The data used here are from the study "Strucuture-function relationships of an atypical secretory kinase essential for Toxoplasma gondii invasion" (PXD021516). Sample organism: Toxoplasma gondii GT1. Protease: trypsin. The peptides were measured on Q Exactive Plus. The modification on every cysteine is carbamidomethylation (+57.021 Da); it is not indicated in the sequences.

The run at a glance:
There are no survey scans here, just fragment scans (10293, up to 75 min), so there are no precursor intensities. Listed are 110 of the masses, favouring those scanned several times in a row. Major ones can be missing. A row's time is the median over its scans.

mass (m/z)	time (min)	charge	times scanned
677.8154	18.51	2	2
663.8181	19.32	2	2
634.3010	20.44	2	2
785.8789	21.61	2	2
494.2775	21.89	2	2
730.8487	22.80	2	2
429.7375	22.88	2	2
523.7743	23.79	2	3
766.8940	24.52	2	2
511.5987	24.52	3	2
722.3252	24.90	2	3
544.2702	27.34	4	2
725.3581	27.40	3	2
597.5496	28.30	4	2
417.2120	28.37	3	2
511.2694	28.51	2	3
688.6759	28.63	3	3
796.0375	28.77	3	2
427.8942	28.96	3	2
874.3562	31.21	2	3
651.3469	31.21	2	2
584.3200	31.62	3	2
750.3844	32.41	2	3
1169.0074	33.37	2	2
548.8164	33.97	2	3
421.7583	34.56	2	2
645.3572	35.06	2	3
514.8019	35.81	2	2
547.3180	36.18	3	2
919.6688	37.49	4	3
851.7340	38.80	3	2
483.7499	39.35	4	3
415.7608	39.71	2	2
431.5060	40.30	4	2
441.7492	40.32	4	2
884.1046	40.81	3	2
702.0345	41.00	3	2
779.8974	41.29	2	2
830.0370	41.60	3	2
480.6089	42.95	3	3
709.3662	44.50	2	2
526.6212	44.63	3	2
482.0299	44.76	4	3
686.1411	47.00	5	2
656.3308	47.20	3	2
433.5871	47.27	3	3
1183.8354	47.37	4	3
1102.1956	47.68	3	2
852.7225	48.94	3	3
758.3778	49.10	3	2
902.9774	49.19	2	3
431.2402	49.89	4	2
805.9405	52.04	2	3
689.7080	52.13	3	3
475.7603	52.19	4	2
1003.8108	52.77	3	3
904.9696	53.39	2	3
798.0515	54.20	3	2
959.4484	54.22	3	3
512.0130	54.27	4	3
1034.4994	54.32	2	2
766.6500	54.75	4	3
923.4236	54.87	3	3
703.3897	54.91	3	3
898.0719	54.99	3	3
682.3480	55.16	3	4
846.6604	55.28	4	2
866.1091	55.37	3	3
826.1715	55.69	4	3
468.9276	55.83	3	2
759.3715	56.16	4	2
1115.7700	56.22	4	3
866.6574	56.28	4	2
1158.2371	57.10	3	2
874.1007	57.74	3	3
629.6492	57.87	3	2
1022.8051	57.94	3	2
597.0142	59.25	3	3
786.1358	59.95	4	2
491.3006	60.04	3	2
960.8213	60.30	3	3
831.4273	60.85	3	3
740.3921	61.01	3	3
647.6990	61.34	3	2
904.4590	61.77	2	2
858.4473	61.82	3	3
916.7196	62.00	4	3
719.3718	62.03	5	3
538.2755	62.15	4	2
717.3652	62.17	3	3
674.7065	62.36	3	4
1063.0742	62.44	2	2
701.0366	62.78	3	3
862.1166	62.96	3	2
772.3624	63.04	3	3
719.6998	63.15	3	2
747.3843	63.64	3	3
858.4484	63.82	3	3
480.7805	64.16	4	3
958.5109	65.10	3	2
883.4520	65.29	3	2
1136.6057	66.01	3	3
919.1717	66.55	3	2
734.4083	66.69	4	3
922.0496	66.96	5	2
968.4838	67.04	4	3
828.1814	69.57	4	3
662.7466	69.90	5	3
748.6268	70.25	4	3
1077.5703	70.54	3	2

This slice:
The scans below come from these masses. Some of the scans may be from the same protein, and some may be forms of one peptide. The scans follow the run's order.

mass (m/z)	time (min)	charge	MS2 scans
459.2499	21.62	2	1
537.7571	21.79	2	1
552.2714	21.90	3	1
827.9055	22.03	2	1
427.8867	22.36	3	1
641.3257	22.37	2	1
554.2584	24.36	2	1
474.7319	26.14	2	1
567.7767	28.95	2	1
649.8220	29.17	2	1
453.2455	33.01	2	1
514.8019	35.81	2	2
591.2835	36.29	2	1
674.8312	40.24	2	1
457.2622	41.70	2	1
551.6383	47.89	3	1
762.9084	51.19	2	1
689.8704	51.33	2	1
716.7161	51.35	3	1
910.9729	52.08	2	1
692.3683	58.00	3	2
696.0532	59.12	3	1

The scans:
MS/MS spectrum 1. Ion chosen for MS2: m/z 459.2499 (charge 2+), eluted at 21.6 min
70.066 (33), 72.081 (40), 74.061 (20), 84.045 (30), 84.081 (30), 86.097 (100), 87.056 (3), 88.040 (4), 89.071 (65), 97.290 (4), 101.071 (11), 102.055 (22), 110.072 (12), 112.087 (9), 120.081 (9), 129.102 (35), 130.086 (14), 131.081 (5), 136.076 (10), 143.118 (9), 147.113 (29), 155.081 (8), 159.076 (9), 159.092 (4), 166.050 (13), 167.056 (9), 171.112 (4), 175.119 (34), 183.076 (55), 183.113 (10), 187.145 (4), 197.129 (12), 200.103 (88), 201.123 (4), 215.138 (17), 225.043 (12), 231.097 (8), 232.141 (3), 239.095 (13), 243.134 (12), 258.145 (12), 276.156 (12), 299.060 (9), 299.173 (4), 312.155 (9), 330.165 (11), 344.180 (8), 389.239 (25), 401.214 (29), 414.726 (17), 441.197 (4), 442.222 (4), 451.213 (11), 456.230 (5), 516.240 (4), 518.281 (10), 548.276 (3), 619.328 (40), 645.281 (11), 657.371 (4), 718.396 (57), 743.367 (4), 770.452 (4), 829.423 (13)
Matched peaks: [(147.113, "y1 +K"), (276.156, "y2 +E"), (389.239, "y3 +L"), (518.281, "y4 +E"), (619.328, "y5 +T"), (718.396, "y6 +V"), (200.103, "b2 +AQ"), (299.173, "b3 +V"), (129.102, "y1-H2O"), (130.086, "y1-NH3"), (258.145, "y2-H2O"), (829.423, "y7-NH3"), (414.726, "y7-H2O++"), (183.076, "b2-NH3"), (183.113, "VT-H2O internal"), (201.123, "VT internal"), (215.138, "EL-CO internal"), (231.097, "TE internal"), (243.134, "EL internal"), (312.155, "VTE-H2O internal"), (330.165, "VTE internal"), (344.180, "TEL internal"), (72.081, "V immonium"), (74.061, "T immonium"), (84.045, "E-H2O immonium"), (84.081, "K-NH3 immonium"), (86.097, "L/I immonium"), (101.071, "Q immonium"), (102.055, "E immonium")]
Proposed peptide: AQVTELEK
Match confidence: high
Source protein: glycine--tRNA ligase (TGGT1_256990, S7UYX0)

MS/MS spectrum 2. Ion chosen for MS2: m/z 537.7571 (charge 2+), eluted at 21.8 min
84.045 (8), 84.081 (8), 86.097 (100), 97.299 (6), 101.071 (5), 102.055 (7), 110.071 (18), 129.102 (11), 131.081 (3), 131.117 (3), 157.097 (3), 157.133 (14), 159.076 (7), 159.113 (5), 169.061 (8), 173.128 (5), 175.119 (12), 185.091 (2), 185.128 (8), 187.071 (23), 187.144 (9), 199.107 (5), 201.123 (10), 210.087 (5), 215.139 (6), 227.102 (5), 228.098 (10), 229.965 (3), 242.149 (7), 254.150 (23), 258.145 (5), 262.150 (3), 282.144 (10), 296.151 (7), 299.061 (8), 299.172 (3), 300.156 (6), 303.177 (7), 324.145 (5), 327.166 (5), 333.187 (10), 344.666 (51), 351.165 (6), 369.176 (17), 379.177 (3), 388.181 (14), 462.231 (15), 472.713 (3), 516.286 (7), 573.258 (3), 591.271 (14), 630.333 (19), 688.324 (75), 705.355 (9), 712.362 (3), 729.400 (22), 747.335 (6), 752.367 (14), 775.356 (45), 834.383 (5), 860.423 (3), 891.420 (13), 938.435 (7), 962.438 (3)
Matched peaks: [(175.119, "y1 +R"), (262.150, "y2 +S"), (333.187, "y3 +A"), (462.231, "y4 +E"), (591.271, "y5 +E"), (688.324, "y6 +P"), (344.666, "y6++"), (775.356, "y7 +S"), (388.181, "y7++"), (187.071, "b2 +EG"), (300.156, "b3 +I"), (573.258, "y5-H2O"), (379.177, "y7-H2O++"), (169.061, "b2-H2O"), (282.144, "b3-H2O"), (369.176, "b4-H2O"), (102.055, "a1"), (159.076, "a2"), (157.097, "SP-CO internal"), (173.128, "IS-CO internal"), (185.091, "SP internal"), (199.107, "PE-CO internal"), (201.123, "IS internal"), (227.102, "PE internal"), (258.145, "GIS internal"), (84.045, "E-H2O immonium"), (86.097, "L/I immonium")]
Proposed peptide: EGISPEEASR
Match confidence: high
Source protein: glycine--tRNA ligase (TGGT1_256990, S7UYX0)

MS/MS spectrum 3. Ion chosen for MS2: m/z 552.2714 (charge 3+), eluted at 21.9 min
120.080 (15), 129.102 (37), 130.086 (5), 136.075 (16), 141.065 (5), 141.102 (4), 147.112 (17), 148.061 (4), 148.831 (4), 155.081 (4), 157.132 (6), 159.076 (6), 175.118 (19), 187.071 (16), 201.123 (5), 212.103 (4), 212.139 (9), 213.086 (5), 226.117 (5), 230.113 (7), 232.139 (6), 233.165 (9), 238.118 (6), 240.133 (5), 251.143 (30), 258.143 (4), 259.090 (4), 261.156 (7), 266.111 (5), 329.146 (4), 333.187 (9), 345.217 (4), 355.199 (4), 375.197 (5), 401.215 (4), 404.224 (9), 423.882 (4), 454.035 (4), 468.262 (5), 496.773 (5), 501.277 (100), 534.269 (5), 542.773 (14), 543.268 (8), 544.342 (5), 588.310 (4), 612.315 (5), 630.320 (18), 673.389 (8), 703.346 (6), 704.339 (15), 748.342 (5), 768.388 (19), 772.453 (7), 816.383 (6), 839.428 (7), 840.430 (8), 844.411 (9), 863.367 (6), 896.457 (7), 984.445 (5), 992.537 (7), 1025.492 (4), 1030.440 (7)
Matched peaks: [(175.118, "y1 +R"), (232.139, "y2 +G"), (333.187, "y3 +T"), (404.224, "y4 +A"), (501.277, "y5 +P"), (251.143, "y5++"), (630.320, "y6 +E"), (816.383, "y8 +GE"), (768.388, "b8"), (839.428, "b9 +A"), (1025.492, "b11 +GE"), (612.315, "y6-H2O"), (212.103, "ATG-H2O internal"), (230.113, "ATG internal"), (329.146, "EAGA internal")]
Proposed peptide: IGPKDEAGAGEEPATGR
Match confidence: high
Source protein: glycine--tRNA ligase (TGGT1_256990, S7UYX0)

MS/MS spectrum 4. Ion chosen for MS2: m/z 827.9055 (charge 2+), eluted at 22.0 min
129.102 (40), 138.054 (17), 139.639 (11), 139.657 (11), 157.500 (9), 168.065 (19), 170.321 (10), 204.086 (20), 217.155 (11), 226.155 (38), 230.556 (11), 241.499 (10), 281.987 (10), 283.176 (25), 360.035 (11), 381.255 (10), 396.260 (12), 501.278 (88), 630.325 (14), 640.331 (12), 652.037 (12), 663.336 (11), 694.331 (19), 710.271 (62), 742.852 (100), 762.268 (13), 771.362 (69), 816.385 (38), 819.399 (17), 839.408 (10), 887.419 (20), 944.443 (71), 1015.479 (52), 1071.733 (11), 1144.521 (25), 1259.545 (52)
Same neutral mass as scan 3, in a different charge state and at about the same time. The peaks in common include that scan's y5, y6 and y8.
Matched peaks: [(501.278, "y5"), (630.325, "y6 +E"), (816.385, "y8 +GE"), (887.419, "y9 +A"), (944.443, "y10 +G"), (1015.479, "y11 +A"), (1144.521, "y12 +E"), (1259.545, "y13 +D"), (694.331, "y14++ +K"), (742.852, "y15++ +P"), (771.362, "y16++ +G"), (396.260, "b4"), (640.331, "b6 +DE"), (819.399, "precursor-NH3++"), (226.155, "PK internal"), (283.176, "GPK internal")]
Proposed peptide: IGPKDEAGAGEEPATGR
Match confidence: high
Source protein: glycine--tRNA ligase (TGGT1_256990, S7UYX0)

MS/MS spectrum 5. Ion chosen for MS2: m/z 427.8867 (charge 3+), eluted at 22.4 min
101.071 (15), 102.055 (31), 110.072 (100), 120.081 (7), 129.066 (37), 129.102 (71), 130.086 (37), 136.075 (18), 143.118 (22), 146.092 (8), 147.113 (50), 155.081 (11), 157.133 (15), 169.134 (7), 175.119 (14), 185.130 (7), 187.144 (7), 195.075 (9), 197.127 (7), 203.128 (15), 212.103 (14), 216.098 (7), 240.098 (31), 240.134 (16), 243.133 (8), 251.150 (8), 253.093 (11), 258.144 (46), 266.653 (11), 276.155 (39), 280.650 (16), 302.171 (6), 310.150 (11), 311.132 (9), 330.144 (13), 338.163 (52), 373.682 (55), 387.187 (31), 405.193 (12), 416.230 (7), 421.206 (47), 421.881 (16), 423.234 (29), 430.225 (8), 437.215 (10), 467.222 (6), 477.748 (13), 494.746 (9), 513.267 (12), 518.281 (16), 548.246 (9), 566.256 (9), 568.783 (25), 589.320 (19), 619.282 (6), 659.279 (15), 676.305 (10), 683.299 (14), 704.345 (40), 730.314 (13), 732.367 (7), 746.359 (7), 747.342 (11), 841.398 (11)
Matched peaks: [(147.113, "y1 +K"), (276.155, "y2 +E"), (405.193, "y3 +E"), (518.281, "y4 +I"), (589.320, "y5 +A"), (704.345, "y6 +D"), (841.398, "y7 +H"), (421.206, "y7++"), (477.748, "y8++ +L"), (513.267, "y9++ +A"), (129.102, "y1-H2O"), (130.086, "y1-NH3"), (258.144, "y2-H2O"), (387.187, "y3-H2O"), (568.783, "y10-NH3++"), (240.098, "b2-NH3"), (310.150, "b3-H2O"), (311.132, "b3-NH3"), (423.234, "b4-H2O"), (280.650, "b5-H2O++"), (676.305, "b6-NH3"), (338.163, "b6-H2O++"), (746.359, "b7-H2O"), (747.342, "b7-NH3"), (373.682, "b7-H2O++"), (430.225, "b8-H2O++"), (494.746, "b9-H2O++"), (101.071, "a1"), (421.881, "precursor-H2O+++"), (157.133, "AL-CO internal"), (185.130, "AL internal"), (243.133, "IE internal"), (251.150, "LH internal"), (253.093, "HD internal"), (437.215, "ALHD internal"), (102.055, "E immonium"), (110.072, "H immonium")]
Proposed peptide: QQALHDAIEEK
Match confidence: high
Source protein: glycine--tRNA ligase (TGGT1_256990, S7UYX0)

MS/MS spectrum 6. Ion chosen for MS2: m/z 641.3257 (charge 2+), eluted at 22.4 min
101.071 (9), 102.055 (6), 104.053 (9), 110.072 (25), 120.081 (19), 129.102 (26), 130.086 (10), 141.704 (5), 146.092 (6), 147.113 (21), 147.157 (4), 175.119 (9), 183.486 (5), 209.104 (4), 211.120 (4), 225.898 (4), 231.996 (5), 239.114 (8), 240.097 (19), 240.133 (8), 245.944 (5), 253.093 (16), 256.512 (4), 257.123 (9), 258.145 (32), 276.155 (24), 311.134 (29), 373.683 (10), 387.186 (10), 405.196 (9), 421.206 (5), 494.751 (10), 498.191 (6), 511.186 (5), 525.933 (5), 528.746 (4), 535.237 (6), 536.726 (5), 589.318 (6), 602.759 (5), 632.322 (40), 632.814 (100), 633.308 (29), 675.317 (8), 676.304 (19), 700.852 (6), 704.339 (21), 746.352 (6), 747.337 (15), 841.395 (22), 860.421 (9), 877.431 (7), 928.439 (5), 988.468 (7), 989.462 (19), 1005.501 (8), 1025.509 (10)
The same neutral mass as scan 5, at another charge and at about the same time. Recurring here: that scan's y1, y2, y3, y5, y6, y7 and y7++.
Matched peaks: [(147.113, "y1 +K"), (276.155, "y2 +E"), (405.196, "y3 +E"), (589.318, "y5 +AI"), (704.339, "y6 +D"), (841.395, "y7 +H"), (421.206, "y7++"), (1025.509, "y9 +AL"), (257.123, "b2 +QQ"), (129.102, "y1-H2O"), (130.086, "y1-NH3"), (258.145, "y2-H2O"), (387.186, "y3-H2O"), (239.114, "b2-H2O"), (240.097, "b2-NH3"), (311.134, "b3-NH3"), (675.317, "b6-H2O"), (676.304, "b6-NH3"), (746.352, "b7-H2O"), (747.337, "b7-NH3"), (373.683, "b7-H2O++"), (860.421, "b8-NH3"), (988.468, "b9-H2O"), (989.462, "b9-NH3"), (494.751, "b9-H2O++"), (101.071, "a1"), (632.322, "precursor-H2O++"), (632.814, "precursor-NH3++"), (253.093, "HD internal"), (102.055, "E immonium"), (110.072, "H immonium")]
Proposed peptide: QQALHDAIEEK
Match confidence: high
Source protein: glycine--tRNA ligase (TGGT1_256990, S7UYX0)

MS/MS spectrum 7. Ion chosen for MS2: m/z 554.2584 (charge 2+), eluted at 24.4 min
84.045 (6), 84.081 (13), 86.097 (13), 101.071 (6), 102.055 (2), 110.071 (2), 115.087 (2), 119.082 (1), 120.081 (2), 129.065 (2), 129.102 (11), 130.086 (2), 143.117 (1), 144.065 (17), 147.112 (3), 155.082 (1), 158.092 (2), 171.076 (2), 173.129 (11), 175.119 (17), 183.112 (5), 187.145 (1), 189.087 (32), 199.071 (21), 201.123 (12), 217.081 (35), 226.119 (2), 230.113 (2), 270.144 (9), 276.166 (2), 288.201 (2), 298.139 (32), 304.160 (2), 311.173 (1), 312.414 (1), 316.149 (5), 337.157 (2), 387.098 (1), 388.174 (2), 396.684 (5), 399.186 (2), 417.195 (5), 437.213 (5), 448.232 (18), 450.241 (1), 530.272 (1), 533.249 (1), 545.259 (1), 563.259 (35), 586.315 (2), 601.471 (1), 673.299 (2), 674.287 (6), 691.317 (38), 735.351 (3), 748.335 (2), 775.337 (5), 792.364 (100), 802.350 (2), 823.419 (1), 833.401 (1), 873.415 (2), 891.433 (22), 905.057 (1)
Matched peaks: [(175.119, "y1 +R"), (288.201, "y2 +L"), (448.232, "y3 +C"), (563.259, "y4 +D"), (691.317, "y5 +Q"), (792.364, "y6 +T"), (396.684, "y6++"), (891.433, "y7 +V"), (217.081, "b2 +DT"), (316.149, "b3 +V"), (417.195, "b4 +T"), (545.259, "b5 +Q"), (158.092, "y1-NH3"), (674.287, "y5-NH3"), (337.157, "y5-H2O++"), (775.337, "y6-NH3"), (388.174, "y6-NH3++"), (873.415, "y7-H2O"), (437.213, "y7-H2O++"), (199.071, "b2-H2O"), (298.139, "b3-H2O"), (399.186, "b4-H2O"), (189.087, "a2"), (173.129, "TV-CO internal"), (183.112, "TV-H2O internal"), (201.123, "TV internal"), (230.113, "TQ internal"), (84.045, "Q-NH3 immonium"), (86.097, "L/I immonium"), (101.071, "Q immonium")]
Proposed peptide: DTVTQDCLR
Match confidence: high
Source protein: glycine--tRNA ligase (TGGT1_256990, S7UYX0)

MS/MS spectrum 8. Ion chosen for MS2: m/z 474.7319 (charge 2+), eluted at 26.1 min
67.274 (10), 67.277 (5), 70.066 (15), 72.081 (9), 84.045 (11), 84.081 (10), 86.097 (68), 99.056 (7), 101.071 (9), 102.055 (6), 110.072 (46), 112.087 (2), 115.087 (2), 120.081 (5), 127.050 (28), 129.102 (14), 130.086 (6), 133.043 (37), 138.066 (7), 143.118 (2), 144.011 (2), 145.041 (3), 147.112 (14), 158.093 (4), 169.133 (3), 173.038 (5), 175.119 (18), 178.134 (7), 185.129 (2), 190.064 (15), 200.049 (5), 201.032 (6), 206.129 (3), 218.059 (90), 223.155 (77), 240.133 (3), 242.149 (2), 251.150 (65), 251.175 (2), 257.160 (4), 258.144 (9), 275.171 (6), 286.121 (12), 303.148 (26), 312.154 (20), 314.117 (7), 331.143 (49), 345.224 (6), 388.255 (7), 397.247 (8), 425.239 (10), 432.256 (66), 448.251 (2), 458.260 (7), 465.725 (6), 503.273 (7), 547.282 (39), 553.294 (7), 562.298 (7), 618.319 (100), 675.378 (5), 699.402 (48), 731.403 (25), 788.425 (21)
Matched peaks: [(175.119, "y1 +R"), (345.224, "y3 +GL"), (432.256, "y4 +S"), (547.282, "y5 +D"), (618.319, "y6 +A"), (731.403, "y7 +I"), (788.425, "y8 +G"), (218.059, "b2 +CG"), (331.143, "b3 +I"), (158.093, "y1-NH3"), (200.049, "b2-H2O"), (133.043, "a1"), (190.064, "a2"), (303.148, "a3"), (465.725, "precursor-H2O++"), (185.129, "IA internal"), (240.133, "SGL-H2O internal"), (242.149, "GIA internal"), (258.144, "SGL internal"), (86.097, "L/I immonium"), (112.087, "R-NH3 immonium")]
Proposed peptide: CGIADSGLR
Match confidence: high
Source protein: glycine--tRNA ligase (TGGT1_256990, S7UYX0)
Looks chimeric with: HLPVDIQK [z=2] - y1 147.112, b2 251.150, y2 275.171, y3 388.255, b5 562.298, b6 675.378, y6 699.402

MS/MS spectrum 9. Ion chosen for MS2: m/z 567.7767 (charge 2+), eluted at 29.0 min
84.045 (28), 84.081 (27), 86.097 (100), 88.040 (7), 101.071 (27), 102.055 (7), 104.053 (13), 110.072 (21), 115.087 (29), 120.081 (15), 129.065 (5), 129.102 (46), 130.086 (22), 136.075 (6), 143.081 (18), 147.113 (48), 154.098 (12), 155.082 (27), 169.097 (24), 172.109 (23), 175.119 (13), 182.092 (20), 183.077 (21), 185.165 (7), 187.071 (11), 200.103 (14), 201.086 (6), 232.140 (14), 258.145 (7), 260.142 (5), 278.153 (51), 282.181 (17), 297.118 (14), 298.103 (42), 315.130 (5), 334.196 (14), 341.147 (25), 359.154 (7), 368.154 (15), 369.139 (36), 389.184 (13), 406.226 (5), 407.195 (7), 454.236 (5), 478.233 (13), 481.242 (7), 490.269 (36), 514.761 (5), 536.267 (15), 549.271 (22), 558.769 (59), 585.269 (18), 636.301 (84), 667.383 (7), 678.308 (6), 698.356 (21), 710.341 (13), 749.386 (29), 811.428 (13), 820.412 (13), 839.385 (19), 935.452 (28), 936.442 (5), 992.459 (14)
Matched peaks: [(147.113, "y1 +K"), (278.153, "y2 +M"), (407.195, "y3 +E"), (478.233, "y4 +A"), (549.271, "y5 +A"), (636.301, "y6 +S"), (749.386, "y7 +L"), (935.452, "y9 +DA"), (200.103, "b2 +QA"), (315.130, "b3 +D"), (129.102, "y1-H2O"), (130.086, "y1-NH3"), (260.142, "y2-H2O"), (389.184, "y3-H2O"), (182.092, "b2-H2O"), (183.077, "b2-NH3"), (297.118, "b3-H2O"), (298.103, "b3-NH3"), (368.154, "b4-H2O"), (369.139, "b4-NH3"), (481.242, "b5-H2O"), (710.341, "b8-H2O"), (839.385, "b9-H2O"), (101.071, "a1"), (172.109, "a2"), (558.769, "precursor-H2O++"), (115.087, "AA-CO internal"), (143.081, "AA internal"), (187.071, "AD internal"), (201.086, "AE internal"), (359.154, "SAAE internal"), (84.045, "E-H2O immonium"), (84.081, "K-NH3 immonium"), (86.097, "L/I immonium"), (88.040, "D immonium"), (102.055, "E immonium"), (104.053, "M immonium")]
Proposed peptide: QADALSAAEMK
Match confidence: high
Source protein: glycine--tRNA ligase (TGGT1_256990, S7UYX0)

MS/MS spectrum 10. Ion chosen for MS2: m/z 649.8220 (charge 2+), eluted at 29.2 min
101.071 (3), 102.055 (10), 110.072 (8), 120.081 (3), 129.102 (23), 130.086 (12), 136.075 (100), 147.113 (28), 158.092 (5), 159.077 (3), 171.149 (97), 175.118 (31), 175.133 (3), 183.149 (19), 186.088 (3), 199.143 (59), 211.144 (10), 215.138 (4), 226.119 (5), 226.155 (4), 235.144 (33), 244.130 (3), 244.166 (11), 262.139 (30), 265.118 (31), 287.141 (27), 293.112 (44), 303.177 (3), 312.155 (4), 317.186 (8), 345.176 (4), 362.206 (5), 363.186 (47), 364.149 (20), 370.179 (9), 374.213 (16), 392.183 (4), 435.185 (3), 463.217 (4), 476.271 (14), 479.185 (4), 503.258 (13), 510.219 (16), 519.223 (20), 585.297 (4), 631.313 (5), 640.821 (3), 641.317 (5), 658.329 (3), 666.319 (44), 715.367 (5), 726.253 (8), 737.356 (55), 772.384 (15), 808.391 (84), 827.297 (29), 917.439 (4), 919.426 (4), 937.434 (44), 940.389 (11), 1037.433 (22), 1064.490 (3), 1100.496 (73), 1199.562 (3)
Matched peaks: [(175.118, "y1 +R"), (303.177, "y2 +Q"), (374.213, "y3 +A"), (503.258, "y4 +E"), (666.319, "y5 +Y"), (737.356, "y6 +A"), (808.391, "y7 +A"), (937.434, "y8 +E"), (1100.496, "y9 +Y"), (1199.562, "y10 +V"), (199.143, "b2 +VV"), (362.206, "b3 +Y"), (158.092, "y1-NH3"), (919.426, "y8-H2O"), (171.149, "a2"), (640.821, "precursor-H2O++"), (265.118, "YE-CO internal"), (293.112, "YE internal"), (364.149, "YEA internal"), (392.183, "VYE internal"), (435.185, "YEAA internal"), (463.217, "VYEA internal"), (101.071, "Q immonium"), (102.055, "E immonium"), (136.075, "Y immonium"), (641.317, "precursor-H2O++ iso1")]
Proposed peptide: VVYEAAYEAQR
Match confidence: high
Source protein: Xaa-Pro dipeptidase (TGGT1_233310, S7V314)

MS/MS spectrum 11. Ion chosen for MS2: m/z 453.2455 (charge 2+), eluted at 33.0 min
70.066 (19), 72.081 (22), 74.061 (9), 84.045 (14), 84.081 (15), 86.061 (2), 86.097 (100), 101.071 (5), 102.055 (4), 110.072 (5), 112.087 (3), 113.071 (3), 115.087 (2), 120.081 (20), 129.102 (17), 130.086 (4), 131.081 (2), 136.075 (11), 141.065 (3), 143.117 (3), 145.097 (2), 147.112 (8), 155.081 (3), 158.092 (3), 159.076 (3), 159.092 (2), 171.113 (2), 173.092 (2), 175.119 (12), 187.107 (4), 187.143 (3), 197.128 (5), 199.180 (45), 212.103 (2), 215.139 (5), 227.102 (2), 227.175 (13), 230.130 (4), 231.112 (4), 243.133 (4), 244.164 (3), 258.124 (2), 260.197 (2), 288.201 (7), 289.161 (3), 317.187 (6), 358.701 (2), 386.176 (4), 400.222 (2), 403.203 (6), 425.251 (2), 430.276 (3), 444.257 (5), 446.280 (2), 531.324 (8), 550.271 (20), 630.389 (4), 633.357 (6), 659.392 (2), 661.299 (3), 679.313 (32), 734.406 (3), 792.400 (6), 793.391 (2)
Matched peaks: [(175.119, "y1 +R"), (289.161, "y3 +GG"), (403.203, "y4 +N"), (550.271, "y5 +F"), (679.313, "y6 +E"), (792.400, "y7 +L"), (227.175, "b2 +LL"), (158.092, "y1-NH3"), (386.176, "y4-NH3"), (661.299, "y6-H2O"), (199.180, "a2"), (215.139, "LE-CO internal"), (243.133, "LE internal"), (84.045, "E-H2O immonium"), (86.097, "L/I immonium"), (102.055, "E immonium"), (112.087, "R-NH3 immonium"), (120.081, "F immonium")]
Proposed peptide: LLEFNGGR
Match confidence: high
Source protein: glycine--tRNA ligase (TGGT1_256990, S7UYX0)

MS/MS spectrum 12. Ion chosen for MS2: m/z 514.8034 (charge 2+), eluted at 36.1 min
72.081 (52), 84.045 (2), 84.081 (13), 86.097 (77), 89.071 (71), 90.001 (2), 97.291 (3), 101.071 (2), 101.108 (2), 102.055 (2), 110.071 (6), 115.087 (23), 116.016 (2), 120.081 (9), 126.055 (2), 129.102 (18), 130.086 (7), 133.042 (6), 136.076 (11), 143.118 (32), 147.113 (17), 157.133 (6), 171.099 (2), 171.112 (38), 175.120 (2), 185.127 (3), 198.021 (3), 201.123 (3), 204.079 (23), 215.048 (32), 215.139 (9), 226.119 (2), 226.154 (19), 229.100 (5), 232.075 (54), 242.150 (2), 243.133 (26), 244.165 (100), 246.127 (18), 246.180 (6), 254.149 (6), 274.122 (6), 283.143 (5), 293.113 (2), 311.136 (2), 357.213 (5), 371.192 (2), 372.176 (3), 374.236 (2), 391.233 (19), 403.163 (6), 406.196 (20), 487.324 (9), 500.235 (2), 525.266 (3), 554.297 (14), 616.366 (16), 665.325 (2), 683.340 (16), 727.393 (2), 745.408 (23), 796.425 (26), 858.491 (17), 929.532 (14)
Matched peaks: [(147.113, "y1 +K"), (246.180, "y2 +V"), (374.236, "y3 +Q"), (487.324, "y4 +L"), (244.165, "y4++"), (616.366, "y5 +E"), (745.408, "y6 +E"), (858.491, "y7 +L"), (929.532, "y8 +A"), (171.112, "b2 +VA"), (129.102, "y1-H2O"), (130.086, "y1-NH3"), (357.213, "y3-NH3"), (727.393, "y6-H2O"), (143.118, "a2"), (157.133, "AL-CO internal"), (185.127, "AL internal"), (215.139, "LE-CO internal"), (242.150, "LQ internal"), (243.133, "LE internal"), (371.192, "ELQ internal"), (372.176, "LEE internal"), (500.235, "EELQ internal"), (72.081, "V immonium"), (84.045, "E-H2O immonium"), (84.081, "K-NH3 immonium"), (86.097, "L/I immonium"), (101.071, "Q immonium"), (101.108, "K immonium"), (102.055, "E immonium")]
Proposed peptide: VALEELQVK
Match confidence: high
Source protein: glycine--tRNA ligase (TGGT1_256990, S7UYX0)
Looks chimeric with: ACLEYFPK [z=2] - b2 232.075, y3 391.233, y4 554.297, y5 683.340, y6 796.425

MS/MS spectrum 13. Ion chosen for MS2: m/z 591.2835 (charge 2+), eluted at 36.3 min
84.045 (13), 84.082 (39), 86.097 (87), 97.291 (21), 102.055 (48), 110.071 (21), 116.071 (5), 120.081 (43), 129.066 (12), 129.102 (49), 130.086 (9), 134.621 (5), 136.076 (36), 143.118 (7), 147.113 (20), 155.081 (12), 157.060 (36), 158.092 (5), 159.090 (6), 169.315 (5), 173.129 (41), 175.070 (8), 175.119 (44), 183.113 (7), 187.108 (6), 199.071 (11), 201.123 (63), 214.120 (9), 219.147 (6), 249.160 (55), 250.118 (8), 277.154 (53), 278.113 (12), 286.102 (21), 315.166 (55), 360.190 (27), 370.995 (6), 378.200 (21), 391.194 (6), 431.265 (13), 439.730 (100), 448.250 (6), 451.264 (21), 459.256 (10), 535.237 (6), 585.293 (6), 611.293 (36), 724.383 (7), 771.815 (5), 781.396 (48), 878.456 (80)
Matched peaks: [(175.119, "y1 +R"), (451.264, "y3 +YL"), (611.293, "y4 +C"), (724.383, "y5 +L"), (781.396, "y6 +G"), (878.456, "y7 +P"), (439.730, "y7++"), (175.070, "b2 +SS"), (158.092, "y1-NH3"), (157.060, "b2-H2O"), (286.102, "b3-H2O"), (155.081, "PG internal"), (249.160, "YL-CO internal"), (277.154, "YL internal"), (84.045, "E-H2O immonium"), (86.097, "L/I immonium"), (102.055, "E immonium"), (136.076, "Y immonium")]
Proposed peptide: SSEPGLCYLR
Match confidence: high
Source protein: Xaa-Pro dipeptidase (TGGT1_233310, S7V314)

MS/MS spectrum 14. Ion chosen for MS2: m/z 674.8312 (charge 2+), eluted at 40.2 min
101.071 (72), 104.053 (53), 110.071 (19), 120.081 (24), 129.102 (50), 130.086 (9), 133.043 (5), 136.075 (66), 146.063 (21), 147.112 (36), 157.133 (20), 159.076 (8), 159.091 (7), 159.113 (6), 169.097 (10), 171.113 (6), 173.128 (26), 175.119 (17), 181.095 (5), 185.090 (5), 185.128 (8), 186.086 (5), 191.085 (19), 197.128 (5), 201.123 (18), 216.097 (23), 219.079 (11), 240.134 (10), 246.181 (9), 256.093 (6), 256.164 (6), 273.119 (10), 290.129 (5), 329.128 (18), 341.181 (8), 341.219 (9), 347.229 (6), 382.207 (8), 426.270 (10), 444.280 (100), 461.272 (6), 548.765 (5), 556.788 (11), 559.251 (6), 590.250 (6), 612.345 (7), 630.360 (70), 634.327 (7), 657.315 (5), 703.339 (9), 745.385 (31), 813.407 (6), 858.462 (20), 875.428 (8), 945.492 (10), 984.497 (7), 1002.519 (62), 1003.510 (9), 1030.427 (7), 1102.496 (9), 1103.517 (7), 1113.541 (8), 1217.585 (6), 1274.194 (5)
Matched peaks: [(147.112, "y1 +K"), (246.181, "y2 +V"), (347.229, "y3 +T"), (444.280, "y4 +P"), (630.360, "y5 +W"), (745.385, "y6 +D"), (858.462, "y7 +L"), (945.492, "y8 +S"), (1002.519, "y9 +G"), (219.079, "b2 +MS"), (129.102, "y1-H2O"), (130.086, "y1-NH3"), (426.270, "y4-H2O"), (612.345, "y5-H2O"), (1113.541, "y10-NH3"), (556.788, "y10-H2O++"), (329.128, "b3-H2O"), (191.085, "a2"), (173.128, "SL-CO internal"), (186.086, "QG internal"), (201.123, "SL internal"), (216.097, "SQ internal"), (273.119, "SQG internal"), (101.071, "Q immonium"), (104.053, "M immonium"), (159.091, "W immonium")]
Proposed peptide: MSQGSLDWPTVK
Match confidence: high
Source protein: glycine--tRNA ligase (TGGT1_256990, S7UYX0)

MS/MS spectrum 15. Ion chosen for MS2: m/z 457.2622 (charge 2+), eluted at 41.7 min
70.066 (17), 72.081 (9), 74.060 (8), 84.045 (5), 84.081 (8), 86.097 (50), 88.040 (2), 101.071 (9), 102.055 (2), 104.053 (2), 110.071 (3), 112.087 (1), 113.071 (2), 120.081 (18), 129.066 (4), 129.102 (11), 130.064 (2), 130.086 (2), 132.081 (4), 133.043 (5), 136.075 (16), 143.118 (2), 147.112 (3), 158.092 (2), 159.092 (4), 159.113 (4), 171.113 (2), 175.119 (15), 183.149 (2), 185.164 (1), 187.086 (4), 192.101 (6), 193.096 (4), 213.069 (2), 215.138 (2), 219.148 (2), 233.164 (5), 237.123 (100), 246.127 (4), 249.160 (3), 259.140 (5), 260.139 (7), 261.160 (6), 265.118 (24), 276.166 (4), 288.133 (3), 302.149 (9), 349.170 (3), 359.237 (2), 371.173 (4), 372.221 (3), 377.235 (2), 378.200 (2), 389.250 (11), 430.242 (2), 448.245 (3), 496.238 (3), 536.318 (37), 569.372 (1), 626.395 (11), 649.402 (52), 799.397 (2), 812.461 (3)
Matched peaks: [(175.119, "y1 +R"), (276.166, "y2 +T"), (389.250, "y3 +L"), (536.318, "y4 +F"), (649.402, "y5 +L"), (812.461, "y6 +Y"), (265.118, "b2 +TY"), (378.200, "b3 +L"), (158.092, "y1-NH3"), (259.140, "y2-NH3"), (372.221, "y3-NH3"), (74.060, "a1"), (237.123, "a2"), (215.138, "LT internal"), (233.164, "LF-CO internal"), (261.160, "LF internal"), (86.097, "L/I immonium"), (112.087, "R-NH3 immonium"), (120.081, "F immonium"), (136.075, "Y immonium")]
Proposed peptide: TYLFLTR
Match confidence: high
Source protein: glycine--tRNA ligase (TGGT1_256990, S7UYX0)

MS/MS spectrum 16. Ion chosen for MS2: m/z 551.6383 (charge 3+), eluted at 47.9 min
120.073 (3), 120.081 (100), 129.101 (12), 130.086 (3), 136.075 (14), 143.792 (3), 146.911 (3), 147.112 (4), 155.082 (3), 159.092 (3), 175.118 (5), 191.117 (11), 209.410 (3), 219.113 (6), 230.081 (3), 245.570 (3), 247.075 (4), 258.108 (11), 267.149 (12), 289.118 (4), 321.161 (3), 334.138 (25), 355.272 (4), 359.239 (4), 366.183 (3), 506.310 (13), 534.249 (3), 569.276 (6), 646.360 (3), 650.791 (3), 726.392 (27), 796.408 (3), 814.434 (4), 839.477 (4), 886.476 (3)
Matched peaks: [(175.118, "y1 +R"), (359.239, "y3 +LA"), (506.310, "y4 +F"), (726.392, "y6 +GY"), (839.477, "y7 +L"), (355.272, "b3 +KII"), (814.434, "b7"), (796.408, "b7-H2O"), (120.081, "F immonium"), (136.075, "Y immonium")]
Proposed peptide: KIIDNETLGYFLAR
Match confidence: fairly high
Source protein: glycine--tRNA ligase (TGGT1_256990, S7UYX0)

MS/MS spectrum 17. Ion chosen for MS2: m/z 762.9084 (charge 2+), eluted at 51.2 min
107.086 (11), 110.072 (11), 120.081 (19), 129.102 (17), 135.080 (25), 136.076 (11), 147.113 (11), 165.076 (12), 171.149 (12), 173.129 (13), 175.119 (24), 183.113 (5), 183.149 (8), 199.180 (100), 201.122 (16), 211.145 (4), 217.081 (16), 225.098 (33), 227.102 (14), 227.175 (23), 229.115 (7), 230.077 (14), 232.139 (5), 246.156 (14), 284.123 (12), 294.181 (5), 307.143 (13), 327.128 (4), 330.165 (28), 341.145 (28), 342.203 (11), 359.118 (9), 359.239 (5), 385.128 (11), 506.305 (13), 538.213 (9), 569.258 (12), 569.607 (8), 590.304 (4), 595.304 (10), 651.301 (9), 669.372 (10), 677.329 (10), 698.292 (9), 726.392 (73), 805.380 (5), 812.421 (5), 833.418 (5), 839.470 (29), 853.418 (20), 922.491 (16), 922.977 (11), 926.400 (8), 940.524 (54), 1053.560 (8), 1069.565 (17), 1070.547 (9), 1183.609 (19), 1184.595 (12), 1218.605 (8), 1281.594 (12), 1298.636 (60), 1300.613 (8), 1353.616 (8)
Compared with scan 16, the neutral mass is about 128.09 Da lighter. Shared peaks include that scan's y1, y3, y4, y6 and y7. Moved by the same mass: that scan's b3 to 227.175 (b2 here).
Matched peaks: [(175.119, "y1 +R"), (246.156, "y2 +A"), (359.239, "y3 +L"), (506.305, "y4 +F"), (669.372, "y5 +Y"), (726.392, "y6 +G"), (839.470, "y7 +L"), (940.524, "y8 +T"), (1069.565, "y9 +E"), (1183.609, "y10 +N"), (1298.636, "y11 +D"), (227.175, "b2 +II"), (342.203, "b3 +D"), (199.180, "a2"), (230.077, "DN internal"), (359.118, "DNE internal"), (120.081, "F immonium"), (136.076, "Y immonium")]
Proposed peptide: IIDNETLGYFLAR
Match confidence: high
Source protein: glycine--tRNA ligase (TGGT1_256990, S7UYX0)

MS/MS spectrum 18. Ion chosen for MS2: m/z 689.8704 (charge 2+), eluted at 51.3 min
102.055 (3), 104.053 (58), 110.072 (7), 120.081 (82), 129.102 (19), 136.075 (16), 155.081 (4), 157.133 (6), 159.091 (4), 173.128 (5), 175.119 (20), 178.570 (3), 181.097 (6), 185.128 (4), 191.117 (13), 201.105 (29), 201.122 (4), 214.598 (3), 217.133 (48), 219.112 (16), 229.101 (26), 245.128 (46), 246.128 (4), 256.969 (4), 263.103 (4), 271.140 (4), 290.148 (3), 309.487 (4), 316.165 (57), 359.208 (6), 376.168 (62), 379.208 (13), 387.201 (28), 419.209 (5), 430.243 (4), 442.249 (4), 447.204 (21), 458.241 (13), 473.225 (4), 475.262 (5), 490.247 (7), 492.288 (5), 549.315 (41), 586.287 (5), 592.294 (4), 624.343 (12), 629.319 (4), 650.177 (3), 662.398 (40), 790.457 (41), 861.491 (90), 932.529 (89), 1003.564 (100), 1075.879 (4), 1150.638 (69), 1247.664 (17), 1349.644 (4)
Matched peaks: [(175.119, "y1 +R"), (379.208, "y3 +GF"), (492.288, "y4 +L"), (549.315, "y5 +G"), (662.398, "y6 +L"), (790.457, "y7 +Q"), (861.491, "y8 +A"), (932.529, "y9 +A"), (1003.564, "y10 +A"), (1150.638, "y11 +F"), (624.343, "y12++ +P"), (229.101, "b2 +MP"), (376.168, "b3 +F"), (447.204, "b4 +A"), (475.262, "y4-NH3"), (201.105, "a2"), (419.209, "a4"), (191.117, "FA-CO internal"), (217.133, "PF-CO internal"), (219.112, "FA internal"), (245.128, "PF internal"), (271.140, "AAQ internal"), (290.148, "FAA internal"), (316.165, "PFA internal"), (387.201, "PFAA internal"), (458.241, "PFAAA internal"), (104.053, "M immonium"), (120.081, "F immonium")]
Proposed peptide: MPFAAAQLGLGFR
Match confidence: high
Source protein: glycine--tRNA ligase (TGGT1_256990, S7UYX0)

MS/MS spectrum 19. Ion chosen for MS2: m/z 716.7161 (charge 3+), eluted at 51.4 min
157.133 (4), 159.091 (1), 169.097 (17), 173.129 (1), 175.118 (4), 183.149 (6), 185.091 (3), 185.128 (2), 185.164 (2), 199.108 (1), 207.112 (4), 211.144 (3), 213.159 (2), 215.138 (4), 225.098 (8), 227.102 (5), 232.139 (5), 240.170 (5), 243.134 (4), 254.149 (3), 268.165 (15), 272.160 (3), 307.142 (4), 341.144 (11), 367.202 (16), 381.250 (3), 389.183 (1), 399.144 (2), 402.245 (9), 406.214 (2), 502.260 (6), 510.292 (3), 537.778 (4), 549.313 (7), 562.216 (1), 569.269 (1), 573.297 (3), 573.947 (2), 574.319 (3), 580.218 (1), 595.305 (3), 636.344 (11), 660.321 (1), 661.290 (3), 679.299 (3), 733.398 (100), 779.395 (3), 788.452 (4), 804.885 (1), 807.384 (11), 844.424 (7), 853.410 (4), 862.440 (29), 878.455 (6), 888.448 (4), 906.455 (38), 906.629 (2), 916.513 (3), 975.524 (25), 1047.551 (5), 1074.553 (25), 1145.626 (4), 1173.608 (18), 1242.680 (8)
Matched peaks: [(175.118, "y1 +R"), (232.139, "y2 +G"), (402.245, "y4 +GI"), (549.313, "y5 +F"), (636.344, "y6 +S"), (733.398, "y7 +P"), (367.202, "y7++"), (862.440, "y8 +E"), (975.524, "y9 +I"), (1145.626, "y11 +AV"), (1242.680, "y12 +P"), (660.321, "b6"), (807.384, "b7 +F"), (906.455, "b8 +V"), (502.260, "b9++ +P"), (1074.553, "b10 +A"), (537.778, "b10++"), (1173.608, "b11 +V"), (844.424, "y8-H2O"), (211.144, "b2-NH3"), (888.448, "b8-H2O"), (779.395, "a7"), (878.455, "a8"), (169.097, "PA internal"), (185.091, "PS internal"), (185.164, "VI-CO internal"), (199.108, "EP-CO internal"), (213.159, "VI internal"), (215.138, "IE-CO internal"), (227.102, "EP internal"), (243.134, "IE internal"), (268.165, "VPA internal"), (381.250, "PAVI internal"), (389.183, "PSFG internal"), (510.292, "PAVIE internal")]
Proposed peptide: KVSEESFVPAVIEPSFGIGR
Match confidence: high
Source protein: glycine--tRNA ligase (TGGT1_256990, S7UYX0)

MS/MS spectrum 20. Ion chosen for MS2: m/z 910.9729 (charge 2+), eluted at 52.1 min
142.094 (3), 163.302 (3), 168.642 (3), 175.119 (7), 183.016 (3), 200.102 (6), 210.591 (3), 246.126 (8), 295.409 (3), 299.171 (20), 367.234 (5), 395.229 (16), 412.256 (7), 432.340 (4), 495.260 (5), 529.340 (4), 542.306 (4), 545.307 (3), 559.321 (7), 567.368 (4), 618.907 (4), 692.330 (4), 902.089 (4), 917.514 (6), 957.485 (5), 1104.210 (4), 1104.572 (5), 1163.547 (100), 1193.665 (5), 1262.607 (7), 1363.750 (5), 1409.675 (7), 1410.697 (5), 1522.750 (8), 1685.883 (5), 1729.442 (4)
Matched peaks: [(175.119, "y1 +R"), (692.330, "y5"), (1163.547, "y9"), (1262.607, "y10 +V"), (1409.675, "y11 +F"), (1522.750, "y12 +L"), (200.102, "b2 +QA"), (299.171, "b3 +V"), (412.256, "b4 +L"), (559.321, "b5 +F"), (395.229, "b4-NH3")]
Proposed peptide: QAVLFVPWTSPEYQR
Match confidence: high
Source protein: Xaa-Pro dipeptidase (TGGT1_233310, S7V314)

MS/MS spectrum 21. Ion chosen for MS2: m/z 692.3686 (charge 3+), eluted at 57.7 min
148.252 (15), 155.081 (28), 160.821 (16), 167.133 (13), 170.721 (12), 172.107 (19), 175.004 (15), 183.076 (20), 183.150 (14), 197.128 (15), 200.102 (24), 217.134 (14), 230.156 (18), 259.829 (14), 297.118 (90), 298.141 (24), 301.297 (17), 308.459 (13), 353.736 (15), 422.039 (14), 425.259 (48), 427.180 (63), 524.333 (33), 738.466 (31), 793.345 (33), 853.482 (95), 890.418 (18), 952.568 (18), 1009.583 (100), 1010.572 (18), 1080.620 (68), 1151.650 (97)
Matched peaks: [(425.259, "y3 +HLR"), (524.333, "y4 +V"), (738.466, "y6 +TL"), (853.482, "y7 +D"), (952.568, "y8 +V"), (1009.583, "y9 +G"), (1080.620, "y10 +A"), (1151.650, "y11 +A"), (200.102, "b2 +QA"), (183.076, "b2-NH3"), (297.118, "b3-NH3"), (793.345, "b8-H2O"), (172.107, "a2"), (298.141, "PAE internal")]
Proposed peptide: QANAPAEEIAAGVDTLVHLR
Match confidence: fairly high
Source protein: glycine--tRNA ligase (TGGT1_256990, S7UYX0)

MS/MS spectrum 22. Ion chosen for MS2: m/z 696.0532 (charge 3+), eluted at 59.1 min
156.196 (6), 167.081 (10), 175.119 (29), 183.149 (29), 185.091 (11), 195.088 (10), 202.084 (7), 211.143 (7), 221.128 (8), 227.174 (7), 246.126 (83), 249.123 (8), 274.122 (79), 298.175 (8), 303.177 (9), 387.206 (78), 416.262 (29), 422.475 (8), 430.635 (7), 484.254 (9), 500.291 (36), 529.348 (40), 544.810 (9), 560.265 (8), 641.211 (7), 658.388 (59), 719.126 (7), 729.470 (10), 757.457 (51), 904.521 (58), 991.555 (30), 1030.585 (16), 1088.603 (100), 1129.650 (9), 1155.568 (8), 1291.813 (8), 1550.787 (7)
Matched peaks: [(175.119, "y1 +R"), (303.177, "y2 +Q"), (416.262, "y3 +L"), (529.348, "y4 +L"), (658.388, "y5 +E"), (757.457, "y6 +V"), (904.521, "y7 +F"), (991.555, "y8 +S"), (1088.603, "y9 +P"), (544.810, "y9++"), (274.122, "b2 +CI"), (387.206, "b3 +I"), (500.291, "b4 +L"), (246.126, "a2"), (167.081, "PS-H2O internal"), (183.149, "LP-CO internal"), (185.091, "PS internal"), (202.084, "SN internal"), (211.143, "LP internal"), (227.174, "II internal"), (298.175, "PIS internal")]
Proposed peptide: CIILPISSNPSFVELLQR
Match confidence: high
Source protein: glycine--tRNA ligase (TGGT1_256990, S7UYX0)

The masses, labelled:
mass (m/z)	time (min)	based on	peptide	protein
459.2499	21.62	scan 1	AQVTELEK	glycine--tRNA ligase (S7UYX0)
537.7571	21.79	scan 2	EGISPEEASR	glycine--tRNA ligase (S7UYX0)
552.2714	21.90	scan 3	IGPKDEAGAGEEPATGR	glycine--tRNA ligase (S7UYX0)
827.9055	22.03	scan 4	IGPKDEAGAGEEPATGR	glycine--tRNA ligase (S7UYX0)
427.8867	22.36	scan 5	QQALHDAIEEK	glycine--tRNA ligase (S7UYX0)
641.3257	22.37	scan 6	QQALHDAIEEK	glycine--tRNA ligase (S7UYX0)
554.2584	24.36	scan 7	DTVTQDCLR	glycine--tRNA ligase (S7UYX0)
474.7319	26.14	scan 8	CGIADSGLR	glycine--tRNA ligase (S7UYX0)
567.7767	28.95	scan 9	QADALSAAEMK	glycine--tRNA ligase (S7UYX0)
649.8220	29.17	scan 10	VVYEAAYEAQR	Xaa-Pro dipeptidase (S7V314)
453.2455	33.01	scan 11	LLEFNGGR	glycine--tRNA ligase (S7UYX0)
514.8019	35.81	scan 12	VALEELQVK	glycine--tRNA ligase (S7UYX0)
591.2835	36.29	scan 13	SSEPGLCYLR	Xaa-Pro dipeptidase (S7V314)
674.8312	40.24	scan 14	MSQGSLDWPTVK	glycine--tRNA ligase (S7UYX0)
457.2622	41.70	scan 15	TYLFLTR	glycine--tRNA ligase (S7UYX0)
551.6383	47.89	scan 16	KIIDNETLGYFLAR	glycine--tRNA ligase (S7UYX0)
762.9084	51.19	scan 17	IIDNETLGYFLAR	glycine--tRNA ligase (S7UYX0)
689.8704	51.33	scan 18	MPFAAAQLGLGFR	glycine--tRNA ligase (S7UYX0)
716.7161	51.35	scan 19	KVSEESFVPAVIEPSFGIGR	glycine--tRNA ligase (S7UYX0)
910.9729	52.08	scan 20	QAVLFVPWTSPEYQR	Xaa-Pro dipeptidase (S7V314)
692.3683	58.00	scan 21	QANAPAEEIAAGVDTLVHLR	glycine--tRNA ligase (S7UYX0)
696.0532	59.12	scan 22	CIILPISSNPSFVELLQR	glycine--tRNA ligase (S7UYX0)

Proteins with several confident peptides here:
- Scans 1, 2, 3, 4, 5, 6, 7, 8, 9, 11, 12, 14, 15, 16, 17, 18, 19, 21 and 22: 17 peptides of glycine--tRNA ligase (TGGT1_256990, S7UYX0). These scans cover residues 96-123, 220-228, 245-254, 261-280, 301-317, 349-369, 438-467, 551-561, 604-623, 658-675 and 749-760 of its 771 residues.
- Scans 10, 13 and 20: 3 peptides of Xaa-Pro dipeptidase (TGGT1_233310, S7V314). These scans cover residues 184-198, 402-412 and 487-496 of its 599 residues.